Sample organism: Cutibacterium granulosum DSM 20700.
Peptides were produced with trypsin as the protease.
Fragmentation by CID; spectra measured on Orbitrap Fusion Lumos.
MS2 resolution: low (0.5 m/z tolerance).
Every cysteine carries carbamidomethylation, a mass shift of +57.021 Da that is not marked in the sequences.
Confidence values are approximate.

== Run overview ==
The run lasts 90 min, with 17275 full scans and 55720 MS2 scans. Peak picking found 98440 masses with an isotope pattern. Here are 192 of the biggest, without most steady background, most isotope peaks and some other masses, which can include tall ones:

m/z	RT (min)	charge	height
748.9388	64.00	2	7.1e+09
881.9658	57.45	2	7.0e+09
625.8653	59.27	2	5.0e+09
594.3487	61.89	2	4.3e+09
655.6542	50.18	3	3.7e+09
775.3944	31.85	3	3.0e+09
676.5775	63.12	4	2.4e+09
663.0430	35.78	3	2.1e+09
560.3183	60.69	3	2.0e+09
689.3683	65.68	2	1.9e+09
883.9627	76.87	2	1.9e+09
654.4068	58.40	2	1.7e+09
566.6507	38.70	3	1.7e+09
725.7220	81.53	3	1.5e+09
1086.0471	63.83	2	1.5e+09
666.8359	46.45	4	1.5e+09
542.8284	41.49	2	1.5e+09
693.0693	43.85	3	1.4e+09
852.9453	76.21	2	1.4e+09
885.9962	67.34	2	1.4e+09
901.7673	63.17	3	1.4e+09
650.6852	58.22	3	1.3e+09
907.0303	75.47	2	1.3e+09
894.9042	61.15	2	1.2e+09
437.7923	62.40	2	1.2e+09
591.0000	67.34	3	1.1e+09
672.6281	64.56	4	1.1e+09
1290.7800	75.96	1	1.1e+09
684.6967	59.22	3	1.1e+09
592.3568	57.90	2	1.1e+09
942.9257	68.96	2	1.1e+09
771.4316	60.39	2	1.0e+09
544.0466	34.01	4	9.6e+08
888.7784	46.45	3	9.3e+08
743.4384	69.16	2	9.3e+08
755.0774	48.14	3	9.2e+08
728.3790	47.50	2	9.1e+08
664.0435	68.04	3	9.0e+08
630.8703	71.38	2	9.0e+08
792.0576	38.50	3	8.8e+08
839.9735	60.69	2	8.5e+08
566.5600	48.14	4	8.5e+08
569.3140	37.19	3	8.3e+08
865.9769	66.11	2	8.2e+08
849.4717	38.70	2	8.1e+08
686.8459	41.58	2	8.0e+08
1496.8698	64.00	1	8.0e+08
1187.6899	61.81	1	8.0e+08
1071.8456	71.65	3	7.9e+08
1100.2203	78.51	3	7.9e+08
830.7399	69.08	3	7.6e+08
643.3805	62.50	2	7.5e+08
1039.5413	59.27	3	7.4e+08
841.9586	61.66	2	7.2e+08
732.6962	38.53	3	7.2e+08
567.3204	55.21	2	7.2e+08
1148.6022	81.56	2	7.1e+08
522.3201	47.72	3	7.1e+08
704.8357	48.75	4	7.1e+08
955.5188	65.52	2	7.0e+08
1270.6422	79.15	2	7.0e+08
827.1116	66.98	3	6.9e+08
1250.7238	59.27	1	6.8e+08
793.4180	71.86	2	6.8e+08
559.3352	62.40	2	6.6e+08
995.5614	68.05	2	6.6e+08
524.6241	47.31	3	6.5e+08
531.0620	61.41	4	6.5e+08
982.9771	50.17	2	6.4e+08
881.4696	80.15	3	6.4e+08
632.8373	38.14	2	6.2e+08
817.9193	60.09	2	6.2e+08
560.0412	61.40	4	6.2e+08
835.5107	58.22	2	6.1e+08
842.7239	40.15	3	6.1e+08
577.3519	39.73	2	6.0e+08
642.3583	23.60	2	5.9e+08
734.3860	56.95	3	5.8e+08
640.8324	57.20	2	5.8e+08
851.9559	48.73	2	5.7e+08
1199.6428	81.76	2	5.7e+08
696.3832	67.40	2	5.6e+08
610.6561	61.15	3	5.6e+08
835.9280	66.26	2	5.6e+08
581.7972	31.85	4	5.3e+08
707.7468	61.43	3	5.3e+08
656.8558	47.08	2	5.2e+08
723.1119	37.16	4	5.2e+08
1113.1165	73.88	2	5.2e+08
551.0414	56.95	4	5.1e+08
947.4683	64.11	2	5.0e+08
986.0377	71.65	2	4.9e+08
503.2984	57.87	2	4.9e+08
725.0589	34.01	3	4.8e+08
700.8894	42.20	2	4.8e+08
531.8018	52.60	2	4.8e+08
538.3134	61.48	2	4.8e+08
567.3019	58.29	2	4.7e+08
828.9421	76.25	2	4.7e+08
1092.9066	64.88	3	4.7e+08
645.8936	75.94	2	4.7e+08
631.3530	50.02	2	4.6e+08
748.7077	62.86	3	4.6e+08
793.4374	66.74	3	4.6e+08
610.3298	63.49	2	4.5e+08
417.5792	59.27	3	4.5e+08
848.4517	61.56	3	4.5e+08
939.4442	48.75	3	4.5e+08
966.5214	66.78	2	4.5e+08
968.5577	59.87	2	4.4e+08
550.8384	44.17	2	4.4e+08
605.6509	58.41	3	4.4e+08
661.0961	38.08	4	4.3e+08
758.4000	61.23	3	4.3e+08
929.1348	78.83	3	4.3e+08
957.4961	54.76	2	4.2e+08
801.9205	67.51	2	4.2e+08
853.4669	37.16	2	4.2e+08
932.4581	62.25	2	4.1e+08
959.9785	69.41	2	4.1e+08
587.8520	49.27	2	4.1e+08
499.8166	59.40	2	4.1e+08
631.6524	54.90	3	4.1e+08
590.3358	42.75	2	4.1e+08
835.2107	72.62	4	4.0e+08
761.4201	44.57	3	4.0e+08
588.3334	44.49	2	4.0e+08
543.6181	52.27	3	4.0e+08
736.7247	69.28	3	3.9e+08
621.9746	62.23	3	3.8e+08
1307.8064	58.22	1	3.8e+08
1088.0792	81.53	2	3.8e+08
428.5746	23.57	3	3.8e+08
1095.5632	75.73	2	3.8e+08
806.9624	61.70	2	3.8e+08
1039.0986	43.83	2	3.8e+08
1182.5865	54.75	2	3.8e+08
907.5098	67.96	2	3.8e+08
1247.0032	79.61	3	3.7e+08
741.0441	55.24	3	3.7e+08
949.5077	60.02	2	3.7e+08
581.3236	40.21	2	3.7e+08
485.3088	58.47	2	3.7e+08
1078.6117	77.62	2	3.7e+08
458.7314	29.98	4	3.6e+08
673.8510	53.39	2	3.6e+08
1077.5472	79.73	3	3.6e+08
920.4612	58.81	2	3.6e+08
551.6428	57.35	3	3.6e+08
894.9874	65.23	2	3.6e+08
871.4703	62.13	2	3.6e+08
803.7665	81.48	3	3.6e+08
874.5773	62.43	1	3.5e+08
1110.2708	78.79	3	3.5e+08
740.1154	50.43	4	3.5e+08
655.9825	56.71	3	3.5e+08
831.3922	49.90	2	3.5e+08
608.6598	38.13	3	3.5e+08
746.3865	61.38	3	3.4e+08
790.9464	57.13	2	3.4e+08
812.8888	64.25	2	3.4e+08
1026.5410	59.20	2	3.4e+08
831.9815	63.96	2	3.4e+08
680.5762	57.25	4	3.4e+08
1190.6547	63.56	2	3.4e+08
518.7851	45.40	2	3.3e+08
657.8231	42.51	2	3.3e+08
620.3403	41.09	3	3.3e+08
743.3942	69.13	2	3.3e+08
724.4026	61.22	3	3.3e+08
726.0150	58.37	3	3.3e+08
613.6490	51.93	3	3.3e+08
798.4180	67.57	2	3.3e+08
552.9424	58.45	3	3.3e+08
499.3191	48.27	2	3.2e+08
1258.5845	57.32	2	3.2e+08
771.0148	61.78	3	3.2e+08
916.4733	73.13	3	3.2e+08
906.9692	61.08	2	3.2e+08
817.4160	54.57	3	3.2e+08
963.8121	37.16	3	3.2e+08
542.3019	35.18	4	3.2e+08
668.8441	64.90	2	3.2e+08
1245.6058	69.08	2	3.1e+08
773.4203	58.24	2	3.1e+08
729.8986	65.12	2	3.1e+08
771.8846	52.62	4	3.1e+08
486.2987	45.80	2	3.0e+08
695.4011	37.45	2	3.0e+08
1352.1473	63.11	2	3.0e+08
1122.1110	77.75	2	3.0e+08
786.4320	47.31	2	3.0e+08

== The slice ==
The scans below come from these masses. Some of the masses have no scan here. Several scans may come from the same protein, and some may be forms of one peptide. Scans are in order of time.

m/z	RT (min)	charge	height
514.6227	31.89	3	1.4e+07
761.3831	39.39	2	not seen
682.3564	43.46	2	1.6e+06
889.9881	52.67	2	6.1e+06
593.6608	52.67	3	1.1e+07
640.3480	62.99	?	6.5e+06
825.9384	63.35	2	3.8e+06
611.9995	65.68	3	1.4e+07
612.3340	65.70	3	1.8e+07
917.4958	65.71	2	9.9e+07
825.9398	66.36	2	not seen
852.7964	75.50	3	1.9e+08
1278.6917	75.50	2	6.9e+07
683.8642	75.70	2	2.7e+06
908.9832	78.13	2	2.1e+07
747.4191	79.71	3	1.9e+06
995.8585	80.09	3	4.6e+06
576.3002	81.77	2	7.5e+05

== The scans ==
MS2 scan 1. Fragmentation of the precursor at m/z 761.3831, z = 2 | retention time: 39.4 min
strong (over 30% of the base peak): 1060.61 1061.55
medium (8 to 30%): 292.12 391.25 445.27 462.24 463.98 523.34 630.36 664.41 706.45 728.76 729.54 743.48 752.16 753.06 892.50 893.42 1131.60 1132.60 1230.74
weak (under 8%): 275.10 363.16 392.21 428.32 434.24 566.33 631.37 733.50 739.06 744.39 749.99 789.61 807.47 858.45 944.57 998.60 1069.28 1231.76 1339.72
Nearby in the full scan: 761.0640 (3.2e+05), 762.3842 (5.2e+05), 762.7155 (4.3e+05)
Best hit: YQVAPAPMPAGTYR - very likely, 90%
Protein: 2-oxoglutarate ferredoxin oxidoreductase subunit alpha (L860_01055, A0A9X5R1Y1)
Peaks accounted for: 664.41 (y6), 892.50 (y8), 1060.61 (y10), 1131.60 (y11), 566.33 (y11 2+), 1230.74 (y12), 292.12 (b2), 391.25 (b3), 462.24 (b4), 630.36 (b6), 858.45 (b8), 275.10 (b2-NH3), 445.27 (b4-NH3), 363.16 (a3), 434.24 (a4), 998.60 (a10), 392.21 (b3 isotope), 631.37 (b6 isotope), 893.42 (y8 isotope), 1061.55 (y10 isotope), 1132.60 (y11 isotope), 1231.76 (y12 isotope)

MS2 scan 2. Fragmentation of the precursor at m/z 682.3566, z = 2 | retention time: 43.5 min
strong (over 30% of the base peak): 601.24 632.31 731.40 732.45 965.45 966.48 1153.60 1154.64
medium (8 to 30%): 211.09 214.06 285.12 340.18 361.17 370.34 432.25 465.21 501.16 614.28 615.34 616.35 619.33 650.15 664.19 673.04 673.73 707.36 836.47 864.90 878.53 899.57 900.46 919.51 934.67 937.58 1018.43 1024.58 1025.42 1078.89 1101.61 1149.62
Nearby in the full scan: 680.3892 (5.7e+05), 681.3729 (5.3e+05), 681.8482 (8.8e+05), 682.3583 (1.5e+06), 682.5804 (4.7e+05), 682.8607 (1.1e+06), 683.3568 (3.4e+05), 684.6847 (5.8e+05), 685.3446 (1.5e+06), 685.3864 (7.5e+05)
Best hit: PLESTEQFLATK - very likely, 95%
Protein: 2-oxoglutarate ferredoxin oxidoreductase subunit alpha (L860_01055, A0A9X5R1Y1)
Peaks accounted for: 432.25 (y4), 707.36 (y6), 836.47 (y7), 937.58 (y8), 1024.58 (y9), 1153.60 (y10), 211.09 (b2), 340.18 (b3), 919.51 (y8-H2O), 673.73 (p-H2O 2+), 1025.42 (y9 isotope), 1154.64 (y10 isotope)

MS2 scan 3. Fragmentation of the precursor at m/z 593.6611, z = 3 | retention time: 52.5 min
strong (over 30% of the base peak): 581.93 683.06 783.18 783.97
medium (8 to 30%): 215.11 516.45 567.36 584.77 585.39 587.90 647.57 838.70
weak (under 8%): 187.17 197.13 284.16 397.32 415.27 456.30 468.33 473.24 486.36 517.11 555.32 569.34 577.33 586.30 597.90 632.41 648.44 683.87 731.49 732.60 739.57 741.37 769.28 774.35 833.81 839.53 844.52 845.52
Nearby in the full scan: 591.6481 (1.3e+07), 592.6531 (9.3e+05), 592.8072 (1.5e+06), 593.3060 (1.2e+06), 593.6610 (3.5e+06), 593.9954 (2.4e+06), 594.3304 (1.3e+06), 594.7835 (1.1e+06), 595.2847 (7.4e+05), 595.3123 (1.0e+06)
Best hit: LTSLAVGSVESFDLGRK - near certain, 99%
Protein: 2-oxoglutarate ferredoxin oxidoreductase subunit alpha (L860_01055, A0A9X5R1Y1)
Peaks accounted for: 473.24 (y4), 569.34 (y10 2+), 597.90 (y11 2+), 647.57 (y12 2+), 683.06 (y13 2+), 783.18 (y15 2+), 215.11 (b2), 415.27 (b4), 486.36 (b5), 585.39 (b6), 456.30 (y4-NH3), 197.13 (b2-H2O), 284.16 (b3-H2O), 397.32 (b4-H2O), 567.36 (b6-H2O), 187.17 (a2), 586.30 (b6 isotope)

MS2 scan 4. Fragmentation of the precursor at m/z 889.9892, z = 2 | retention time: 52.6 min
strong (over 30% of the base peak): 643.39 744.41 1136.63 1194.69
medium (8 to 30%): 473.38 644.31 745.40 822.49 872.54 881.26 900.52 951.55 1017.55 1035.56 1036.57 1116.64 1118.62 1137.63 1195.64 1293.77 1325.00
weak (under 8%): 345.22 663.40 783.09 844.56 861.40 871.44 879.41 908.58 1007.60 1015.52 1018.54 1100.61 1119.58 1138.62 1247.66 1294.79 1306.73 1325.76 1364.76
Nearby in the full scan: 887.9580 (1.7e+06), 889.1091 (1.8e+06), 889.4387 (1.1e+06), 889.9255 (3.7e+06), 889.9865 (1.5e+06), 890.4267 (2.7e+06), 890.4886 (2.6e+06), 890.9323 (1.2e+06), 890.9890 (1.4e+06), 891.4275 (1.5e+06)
Best hit: LTSLAVGSVESFDLGRK - near certain, 99%
Protein: 2-oxoglutarate ferredoxin oxidoreductase subunit alpha (L860_01055, A0A9X5R1Y1)
Peaks accounted for: 473.38 (y4), 822.49 (y7), 951.55 (y8), 1137.63 (y10), 1194.69 (y11), 1293.77 (y12), 1364.76 (y13), 783.09 (y15 2+), 1306.73 (b13), 881.26 (p-H2O 2+), 1138.62 (y10 isotope), 1195.64 (y11 isotope), 1294.79 (y12 isotope)

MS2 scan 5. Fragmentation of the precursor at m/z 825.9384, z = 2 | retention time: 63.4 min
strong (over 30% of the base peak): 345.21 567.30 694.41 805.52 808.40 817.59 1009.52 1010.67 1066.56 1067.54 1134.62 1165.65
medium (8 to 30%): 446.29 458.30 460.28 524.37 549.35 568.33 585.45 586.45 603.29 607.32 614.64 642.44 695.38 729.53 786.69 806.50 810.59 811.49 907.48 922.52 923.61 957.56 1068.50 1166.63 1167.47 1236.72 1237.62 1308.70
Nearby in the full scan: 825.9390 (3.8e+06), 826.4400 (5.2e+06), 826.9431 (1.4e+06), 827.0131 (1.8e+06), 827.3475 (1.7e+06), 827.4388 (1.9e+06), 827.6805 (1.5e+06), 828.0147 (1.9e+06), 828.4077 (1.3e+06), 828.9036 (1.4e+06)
Compared with scan 4, this peptide measures about 128.10 Da lighter. Shifted by that mass: scan 4's y4 to 345.21 (y3 here), y7 to 694.41 (y6 here), y10 to 1009.52 (y9 here), y11 to 1066.56 (y10 here), y12 to 1165.65 (y11 here).
Best hit: LTSLAVGSVESFDLGR - near certain, 99%
Protein: 2-oxoglutarate ferredoxin oxidoreductase subunit alpha (L860_01055, A0A9X5R1Y1)
Peaks accounted for: 345.21 (y3), 460.28 (y4), 607.32 (y5), 694.41 (y6), 922.52 (y8), 1009.52 (y9), 1066.56 (y10), 1165.65 (y11), 1236.72 (y12), 585.45 (b6), 642.44 (b7), 729.53 (b8), 957.56 (b10), 567.30 (b6-H2O), 810.59 (b9-H2O), 458.30 (a5), 568.33 (b6-H2O isotope), 695.38 (y6 isotope), 1010.67 (y9 isotope), 1166.63 (y11 isotope)

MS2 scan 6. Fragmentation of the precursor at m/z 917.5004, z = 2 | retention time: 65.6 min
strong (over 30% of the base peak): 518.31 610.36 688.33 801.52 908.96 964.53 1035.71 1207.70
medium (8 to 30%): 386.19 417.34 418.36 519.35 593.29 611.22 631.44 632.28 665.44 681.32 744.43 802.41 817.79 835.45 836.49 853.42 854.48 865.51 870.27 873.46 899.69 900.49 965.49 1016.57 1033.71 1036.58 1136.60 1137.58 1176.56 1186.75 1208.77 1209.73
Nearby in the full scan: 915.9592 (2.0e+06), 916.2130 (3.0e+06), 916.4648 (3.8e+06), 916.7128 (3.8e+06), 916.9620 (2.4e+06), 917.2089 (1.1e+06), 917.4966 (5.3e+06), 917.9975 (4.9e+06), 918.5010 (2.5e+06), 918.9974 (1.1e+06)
Best hit: QITGNLATAYGLITGANR - near certain, 99%
Protein: 2-oxoglutarate ferredoxin oxidoreductase subunit alpha (L860_01055, A0A9X5R1Y1)
Peaks accounted for: 417.34 (y4), 518.31 (y5), 631.44 (y6), 744.43 (y7), 801.52 (y8), 964.53 (y9), 1035.71 (y10), 1136.60 (y11), 1207.70 (y12), 1033.71 (b10), 610.36 (b6-NH3), 681.32 (b7-NH3), 1016.57 (b10-NH3), 1186.75 (b12-NH3), 853.42 (b9-NH3 or y17 2+), 908.96 (p-H2O 2+), 418.36 (y4 isotope), 519.35 (y5 isotope), 611.22 (b6-NH3 isotope), 632.28 (y6 isotope), 802.41 (y8 isotope), 965.49 (y9 isotope), 1036.58 (y10 isotope), 1137.58 (y11 isotope), 1208.77 (y12 isotope)

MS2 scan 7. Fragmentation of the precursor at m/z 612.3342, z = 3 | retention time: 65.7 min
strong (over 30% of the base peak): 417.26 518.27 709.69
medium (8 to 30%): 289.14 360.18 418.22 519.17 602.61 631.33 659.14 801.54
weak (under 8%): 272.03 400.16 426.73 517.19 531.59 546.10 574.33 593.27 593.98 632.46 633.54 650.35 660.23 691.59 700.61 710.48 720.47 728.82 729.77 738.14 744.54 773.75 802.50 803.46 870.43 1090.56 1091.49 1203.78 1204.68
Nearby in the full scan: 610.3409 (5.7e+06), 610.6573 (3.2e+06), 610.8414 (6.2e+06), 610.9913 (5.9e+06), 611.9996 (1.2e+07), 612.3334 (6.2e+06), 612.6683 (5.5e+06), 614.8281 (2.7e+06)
Best hit: QITGNLATAYGLITGANR picked at isotope +1 - near certain, 98%
Protein: 2-oxoglutarate ferredoxin oxidoreductase subunit alpha (L860_01055, A0A9X5R1Y1)
Peaks accounted for: 289.14 (y2), 360.18 (y3), 417.26 (y4), 518.27 (y5), 631.33 (y6), 744.54 (y7), 801.54 (y8), 870.43 (b9), 517.19 (b10 2+), 1090.56 (b11), 602.61 (b12 2+), 659.14 (b13 2+), 709.69 (b14 2+), 272.03 (y2-NH3), 426.73 (b9-H2O 2+), 593.27 (b12-H2O 2+), 418.22 (y4 isotope), 519.17 (y5 isotope), 632.46 (y6 isotope), 802.50 (y8 isotope)

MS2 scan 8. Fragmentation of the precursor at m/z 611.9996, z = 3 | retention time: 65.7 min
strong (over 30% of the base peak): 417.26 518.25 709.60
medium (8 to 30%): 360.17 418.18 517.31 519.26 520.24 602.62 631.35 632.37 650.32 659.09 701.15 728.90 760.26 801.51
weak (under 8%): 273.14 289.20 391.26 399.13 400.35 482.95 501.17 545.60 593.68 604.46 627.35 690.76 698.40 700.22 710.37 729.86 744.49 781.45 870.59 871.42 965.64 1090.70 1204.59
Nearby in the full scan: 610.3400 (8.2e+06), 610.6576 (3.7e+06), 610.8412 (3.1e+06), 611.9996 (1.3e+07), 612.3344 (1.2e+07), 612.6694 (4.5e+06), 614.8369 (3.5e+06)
Same neutral mass as scan 6, in a different charge state and at about the same time. Recurring here: scan 6's y4, y5, y6, y7 and y8.
Best hit: QITGNLATAYGLITGANR - near certain, 99%
Protein: 2-oxoglutarate ferredoxin oxidoreductase subunit alpha (L860_01055, A0A9X5R1Y1)
Peaks accounted for: 289.20 (y2), 360.17 (y3), 417.26 (y4), 518.25 (y5), 631.35 (y6), 744.49 (y7), 801.51 (y8), 482.95 (y9 2+), 604.46 (y12 2+), 627.35 (b6), 698.40 (b7), 870.59 (b9), 517.31 (b10 2+), 1090.70 (b11), 602.62 (b12 2+), 659.09 (b13 2+), 709.60 (b14 2+), 501.17 (y5-NH3), 781.45 (b8-H2O), 728.90 (b15-H2O 2+), 650.32 (b13-H2O 2+ or b13-NH3 2+), 418.18 (y4 isotope), 519.26 (y5 isotope), 632.37 (y6 isotope)

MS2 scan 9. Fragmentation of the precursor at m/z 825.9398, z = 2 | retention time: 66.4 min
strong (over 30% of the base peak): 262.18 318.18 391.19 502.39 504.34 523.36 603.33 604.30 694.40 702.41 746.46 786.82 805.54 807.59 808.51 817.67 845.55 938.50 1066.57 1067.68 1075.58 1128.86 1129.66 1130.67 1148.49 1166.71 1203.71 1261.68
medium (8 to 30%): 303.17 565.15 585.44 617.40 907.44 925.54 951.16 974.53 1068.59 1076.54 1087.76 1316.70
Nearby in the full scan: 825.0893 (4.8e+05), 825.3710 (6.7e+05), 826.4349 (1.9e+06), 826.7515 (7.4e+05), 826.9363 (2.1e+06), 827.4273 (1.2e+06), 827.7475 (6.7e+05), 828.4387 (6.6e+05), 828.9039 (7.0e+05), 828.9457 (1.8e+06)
The same precursor as scan 5, but 3 min later. The peaks in common include that scan's b6, y6 and y10.
Best hit: LTSLAVGSVESFDLGR - toss-up, 60%
Protein: 2-oxoglutarate ferredoxin oxidoreductase subunit alpha (L860_01055, A0A9X5R1Y1), if the peptide is right
Peaks accounted for: 694.40 (y6), 1066.57 (y10), 585.44 (b6)

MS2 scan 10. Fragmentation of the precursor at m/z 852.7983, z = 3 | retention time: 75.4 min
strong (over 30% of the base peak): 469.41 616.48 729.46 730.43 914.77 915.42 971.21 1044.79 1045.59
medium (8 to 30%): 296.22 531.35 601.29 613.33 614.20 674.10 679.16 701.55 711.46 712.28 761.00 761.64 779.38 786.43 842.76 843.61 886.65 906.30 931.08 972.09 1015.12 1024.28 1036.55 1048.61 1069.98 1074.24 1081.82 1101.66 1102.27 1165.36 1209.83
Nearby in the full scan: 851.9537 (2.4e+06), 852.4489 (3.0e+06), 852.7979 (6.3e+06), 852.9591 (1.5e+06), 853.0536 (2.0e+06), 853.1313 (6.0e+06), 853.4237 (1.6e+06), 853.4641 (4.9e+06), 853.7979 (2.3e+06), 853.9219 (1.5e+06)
Best hit: AGVQLFLGSYPITPASDILHELSK - very likely, 90%
Protein: 2-oxoglutarate ferredoxin oxidoreductase subunit alpha (L860_01055, A0A9X5R1Y1)
Peaks accounted for: 613.33 (y5), 1209.83 (y11), 761.00 (y14 2+), 842.76 (y15 2+), 914.77 (y17 2+), 971.21 (y18 2+), 1044.79 (y19 2+), 1165.36 (y21 2+), 469.41 (b5), 616.48 (b6), 729.46 (b7), 786.43 (b8), 1036.55 (b10), 711.46 (b7-H2O), 701.55 (a7), 712.28 (y13 2+ or b7-NH3), 730.43 (b7 isotope)

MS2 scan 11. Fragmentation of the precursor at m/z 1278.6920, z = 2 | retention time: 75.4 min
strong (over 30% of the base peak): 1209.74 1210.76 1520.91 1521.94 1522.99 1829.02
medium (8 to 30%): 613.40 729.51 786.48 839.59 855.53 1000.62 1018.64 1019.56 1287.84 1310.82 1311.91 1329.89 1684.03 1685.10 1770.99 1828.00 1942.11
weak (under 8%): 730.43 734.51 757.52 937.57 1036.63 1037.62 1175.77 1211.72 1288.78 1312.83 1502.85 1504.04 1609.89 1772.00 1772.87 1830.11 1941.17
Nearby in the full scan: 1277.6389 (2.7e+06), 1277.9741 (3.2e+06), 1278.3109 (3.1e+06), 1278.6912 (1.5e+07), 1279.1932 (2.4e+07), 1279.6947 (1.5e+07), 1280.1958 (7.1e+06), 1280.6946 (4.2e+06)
Same neutral mass as scan 10, at another charge and at about the same time. Shared peaks include scan 10's b7, b8, b10, y5 and y11.
Best hit: AGVQLFLGSYPITPASDILHELSK - very likely, 90%
Protein: 2-oxoglutarate ferredoxin oxidoreductase subunit alpha (L860_01055, A0A9X5R1Y1)
Peaks accounted for: 613.40 (y5), 839.59 (y7), 1209.74 (y11), 1310.82 (y12), 1520.91 (y14), 1684.03 (y15), 1770.99 (y16), 1828.00 (y17), 1941.17 (y18), 729.51 (b7), 786.48 (b8), 1036.63 (b10), 937.57 (y8-NH3), 1502.85 (y14-H2O), 855.53 (b9-H2O), 1018.64 (b10-H2O), 1329.89 (b13-H2O), 730.43 (b7 isotope), 1037.62 (b10 isotope), 1311.91 (y12 isotope), 1504.04 (y14-H2O isotope), 1521.94 (y14 isotope), 1772.00 (y16 isotope)

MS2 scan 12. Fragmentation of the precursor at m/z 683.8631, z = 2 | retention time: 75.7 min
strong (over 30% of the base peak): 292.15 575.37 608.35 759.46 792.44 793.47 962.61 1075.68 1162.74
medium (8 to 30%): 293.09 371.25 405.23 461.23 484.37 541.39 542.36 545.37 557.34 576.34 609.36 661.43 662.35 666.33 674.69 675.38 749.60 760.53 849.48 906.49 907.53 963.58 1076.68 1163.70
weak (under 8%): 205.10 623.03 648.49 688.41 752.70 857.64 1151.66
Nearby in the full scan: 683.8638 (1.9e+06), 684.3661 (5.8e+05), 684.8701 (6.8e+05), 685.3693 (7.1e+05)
Best hit: SKNMFALGLLSW - near certain, 99%
Protein: 2-oxoglutarate ferredoxin oxidoreductase subunit alpha (L860_01055, A0A9X5R1Y1)
Peaks accounted for: 205.10 (y1), 292.15 (y2), 405.23 (y3), 575.37 (y5), 688.41 (y6), 759.46 (y7), 906.49 (y8), 1151.66 (y10), 461.23 (b4), 608.35 (b5), 792.44 (b7), 849.48 (b8), 962.61 (b9), 1075.68 (b10), 1162.74 (b11), 557.34 (y5-H2O), 661.43 (b6-H2O), 576.34 (y5 isotope), 609.36 (b5 isotope), 760.53 (y7 isotope), 793.47 (b7 isotope), 907.53 (y8 isotope), 963.58 (b9 isotope), 1076.68 (b10 isotope), 1163.70 (b11 isotope)

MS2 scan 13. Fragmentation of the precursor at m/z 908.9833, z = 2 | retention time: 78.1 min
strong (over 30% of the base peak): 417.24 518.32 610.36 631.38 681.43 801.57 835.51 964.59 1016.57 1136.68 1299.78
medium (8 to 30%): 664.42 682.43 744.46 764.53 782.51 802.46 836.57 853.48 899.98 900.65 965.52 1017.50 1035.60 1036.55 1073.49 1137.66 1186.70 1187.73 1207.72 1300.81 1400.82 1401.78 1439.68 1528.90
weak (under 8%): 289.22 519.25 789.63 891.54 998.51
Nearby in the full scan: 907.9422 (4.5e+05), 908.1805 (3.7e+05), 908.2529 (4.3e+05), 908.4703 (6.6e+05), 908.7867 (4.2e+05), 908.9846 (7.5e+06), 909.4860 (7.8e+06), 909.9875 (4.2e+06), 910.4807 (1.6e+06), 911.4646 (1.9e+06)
Against scan 8, the neutral mass is about 17.02 Da lighter. The peaks in common include that scan's y2, y4, y5, y6, y7 and y8. Shifted by that mass: scan 8's b6 to 610.36, b7 to 681.43, b9 to 853.48, b11 to 1073.49.
Best hit: (-17.03)-QITGNLATAYGLITGANR - near certain, 99%
Protein: 2-oxoglutarate ferredoxin oxidoreductase subunit alpha (L860_01055, A0A9X5R1Y1)
Peaks accounted for: 289.22 (y2), 417.24 (y4), 518.32 (y5), 631.38 (y6), 744.46 (y7), 801.57 (y8), 964.59 (y9), 1035.60 (y10), 1136.68 (y11), 1207.72 (y12), 610.36 (b6), 681.43 (b7), 782.51 (b8), 853.48 (b9), 1016.57 (b10), 1073.49 (b11), 1186.70 (b12), 1299.78 (b13), 1400.82 (b14), 1528.90 (b16), 664.42 (b7-NH3), 764.53 (b8-H2O), 835.51 (b9-H2O), 998.51 (b10-H2O), 899.98 (p-H2O 2+), 519.25 (y5 isotope), 682.43 (b7 isotope), 802.46 (y8 isotope), 836.57 (b9-H2O isotope), 965.52 (y9 isotope), 1017.50 (b10 isotope), 1036.55 (y10 isotope), 1137.66 (y11 isotope), 1187.73 (b12 isotope), 1300.81 (b13 isotope), 1401.78 (b14 isotope)

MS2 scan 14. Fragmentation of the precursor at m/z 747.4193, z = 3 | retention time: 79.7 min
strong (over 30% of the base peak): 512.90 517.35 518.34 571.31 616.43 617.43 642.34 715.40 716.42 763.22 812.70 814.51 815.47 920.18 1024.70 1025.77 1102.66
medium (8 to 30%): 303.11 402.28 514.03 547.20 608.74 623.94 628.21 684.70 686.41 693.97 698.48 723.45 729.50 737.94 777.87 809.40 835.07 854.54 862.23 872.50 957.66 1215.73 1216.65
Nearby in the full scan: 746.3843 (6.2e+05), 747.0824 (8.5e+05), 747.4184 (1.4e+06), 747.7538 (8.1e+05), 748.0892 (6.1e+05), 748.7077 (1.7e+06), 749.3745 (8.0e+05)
Best hit: SEAIGLAVMTELPLVVVDVQR picked at isotope +1 - near certain, 99%
Protein: 2-oxoglutarate ferredoxin oxidoreductase subunit alpha (L860_01055, A0A9X5R1Y1)
Peaks accounted for: 303.11 (y2), 402.28 (y3), 517.35 (y4), 616.43 (y5), 715.40 (y6), 814.51 (y7), 1024.70 (y9), 512.90 (y9 2+), 684.70 (y12 2+), 835.07 (y15 2+), 920.18 (y17 2+), 571.31 (b6), 642.34 (b7), 872.50 (b9), 1102.66 (b11), 1215.73 (b12), 608.74 (b12 2+), 763.22 (b15 2+), 812.70 (b16 2+), 862.23 (b17 2+), 698.48 (y6-NH3), 723.45 (b8-H2O), 854.54 (b9-H2O), 518.34 (y4 isotope), 617.43 (y5 isotope), 716.42 (y6 isotope), 1025.77 (y9 isotope), 1216.65 (b12 isotope)

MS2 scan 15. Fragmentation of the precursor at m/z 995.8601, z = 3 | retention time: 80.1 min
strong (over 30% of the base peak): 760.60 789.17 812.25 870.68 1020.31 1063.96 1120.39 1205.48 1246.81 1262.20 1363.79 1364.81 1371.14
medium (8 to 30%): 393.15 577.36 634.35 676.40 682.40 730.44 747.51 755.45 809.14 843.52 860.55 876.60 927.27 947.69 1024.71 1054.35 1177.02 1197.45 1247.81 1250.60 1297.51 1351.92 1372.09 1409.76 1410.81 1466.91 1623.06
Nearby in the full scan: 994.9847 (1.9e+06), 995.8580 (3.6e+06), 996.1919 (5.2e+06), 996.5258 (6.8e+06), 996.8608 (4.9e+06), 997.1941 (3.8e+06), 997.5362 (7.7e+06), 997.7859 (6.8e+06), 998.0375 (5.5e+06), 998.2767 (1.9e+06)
Best hit: NMFALGLLSWLYGRPLESTEQFLATK - near certain, 99%
Protein: 2-oxoglutarate ferredoxin oxidoreductase subunit alpha (L860_01055, A0A9X5R1Y1)
Peaks accounted for: 1024.71 (y9), 1363.79 (y12), 682.40 (y12 2+), 760.60 (y13 2+), 789.17 (y14 2+), 870.68 (y15 2+), 927.27 (y16 2+), 1020.31 (y17 2+), 1063.96 (y18 2+), 1120.39 (y19 2+), 1177.02 (y20 2+), 1205.48 (y21 2+), 1297.51 (y23 2+), 1371.14 (y24 2+), 393.15 (b3), 577.36 (b5), 634.35 (b6), 747.51 (b7), 947.69 (b9), 1246.81 (b11), 1409.76 (b12), 1466.91 (b13), 1623.06 (b14), 812.25 (b14 2+), 730.44 (b7-NH3), 843.52 (b8-NH3), 860.55 (b8 or b15 2+), 1247.81 (b11 isotope), 1364.81 (y12 isotope), 1410.81 (b12 isotope)

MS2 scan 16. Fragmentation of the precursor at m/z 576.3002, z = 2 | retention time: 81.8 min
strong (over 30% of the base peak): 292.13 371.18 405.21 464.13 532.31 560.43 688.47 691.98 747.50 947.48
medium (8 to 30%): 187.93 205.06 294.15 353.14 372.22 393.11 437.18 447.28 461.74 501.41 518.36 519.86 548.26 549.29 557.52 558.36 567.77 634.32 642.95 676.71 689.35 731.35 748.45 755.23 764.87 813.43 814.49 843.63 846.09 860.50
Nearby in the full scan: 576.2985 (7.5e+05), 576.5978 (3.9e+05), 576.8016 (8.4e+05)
Compared with scan 12, the neutral mass is about 215.13 Da lighter. The peaks in common include scan 12's y1, y2, y3 and y6. Shifted by that mass: that scan's b5 to 393.11 (b3 here), b8 to 634.32 (b6 here), b9 to 747.50 (b7 here), b10 to 860.50 (b8 here), b11 to 947.48 (b9 here).
Best hit: NMFALGLLSW - near certain, 99%
Protein: 2-oxoglutarate ferredoxin oxidoreductase subunit alpha (L860_01055, A0A9X5R1Y1)
Peaks accounted for: 205.06 (y1), 292.13 (y2), 405.21 (y3), 518.36 (y4), 688.47 (y6), 393.11 (b3), 464.13 (b4), 634.32 (b6), 747.50 (b7), 860.50 (b8), 947.48 (b9), 447.28 (b4-NH3), 549.29 (a5), 748.45 (b7 isotope)

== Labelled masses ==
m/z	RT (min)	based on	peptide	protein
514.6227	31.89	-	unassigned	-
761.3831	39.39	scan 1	YQVAPAPMPAGTYR	2-oxoglutarate ferredoxin oxidoreductase subunit alpha (A0A9X5R1Y1)
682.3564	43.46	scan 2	PLESTEQFLATK	2-oxoglutarate ferredoxin oxidoreductase subunit alpha (A0A9X5R1Y1)
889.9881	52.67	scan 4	LTSLAVGSVESFDLGRK	2-oxoglutarate ferredoxin oxidoreductase subunit alpha (A0A9X5R1Y1)
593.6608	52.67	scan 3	LTSLAVGSVESFDLGRK	2-oxoglutarate ferredoxin oxidoreductase subunit alpha (A0A9X5R1Y1)
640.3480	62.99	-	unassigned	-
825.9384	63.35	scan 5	LTSLAVGSVESFDLGR	2-oxoglutarate ferredoxin oxidoreductase subunit alpha (A0A9X5R1Y1)
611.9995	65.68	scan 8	QITGNLATAYGLITGANR	2-oxoglutarate ferredoxin oxidoreductase subunit alpha (A0A9X5R1Y1)
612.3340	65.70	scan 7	QITGNLATAYGLITGANR picked at isotope +1	2-oxoglutarate ferredoxin oxidoreductase subunit alpha (A0A9X5R1Y1)
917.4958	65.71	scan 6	QITGNLATAYGLITGANR	2-oxoglutarate ferredoxin oxidoreductase subunit alpha (A0A9X5R1Y1)
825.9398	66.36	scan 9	LTSLAVGSVESFDLGR (uncertain)	2-oxoglutarate ferredoxin oxidoreductase subunit alpha (A0A9X5R1Y1), if the peptide is right
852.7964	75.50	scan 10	AGVQLFLGSYPITPASDILHELSK	2-oxoglutarate ferredoxin oxidoreductase subunit alpha (A0A9X5R1Y1)
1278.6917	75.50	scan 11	AGVQLFLGSYPITPASDILHELSK	2-oxoglutarate ferredoxin oxidoreductase subunit alpha (A0A9X5R1Y1)
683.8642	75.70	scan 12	SKNMFALGLLSW	2-oxoglutarate ferredoxin oxidoreductase subunit alpha (A0A9X5R1Y1)
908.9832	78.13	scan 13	(-17.03)-QITGNLATAYGLITGANR	2-oxoglutarate ferredoxin oxidoreductase subunit alpha (A0A9X5R1Y1)
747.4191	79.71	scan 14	SEAIGLAVMTELPLVVVDVQR picked at isotope +1	2-oxoglutarate ferredoxin oxidoreductase subunit alpha (A0A9X5R1Y1)
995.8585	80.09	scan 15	NMFALGLLSWLYGRPLESTEQFLATK	2-oxoglutarate ferredoxin oxidoreductase subunit alpha (A0A9X5R1Y1)
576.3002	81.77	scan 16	NMFALGLLSW	2-oxoglutarate ferredoxin oxidoreductase subunit alpha (A0A9X5R1Y1)

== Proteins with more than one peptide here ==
- Scans 1, 2, 3, 4, 5, 6, 7, 8, 10, 11, 12, 13, 14, 15 and 16: 10 peptides of 2-oxoglutarate ferredoxin oxidoreductase subunit alpha (L860_01055, A0A9X5R1Y1). These scans cover residues 146-162, 167-194, 226-281 and 325-345 of its 632 residues. Scan 9 may belong here too.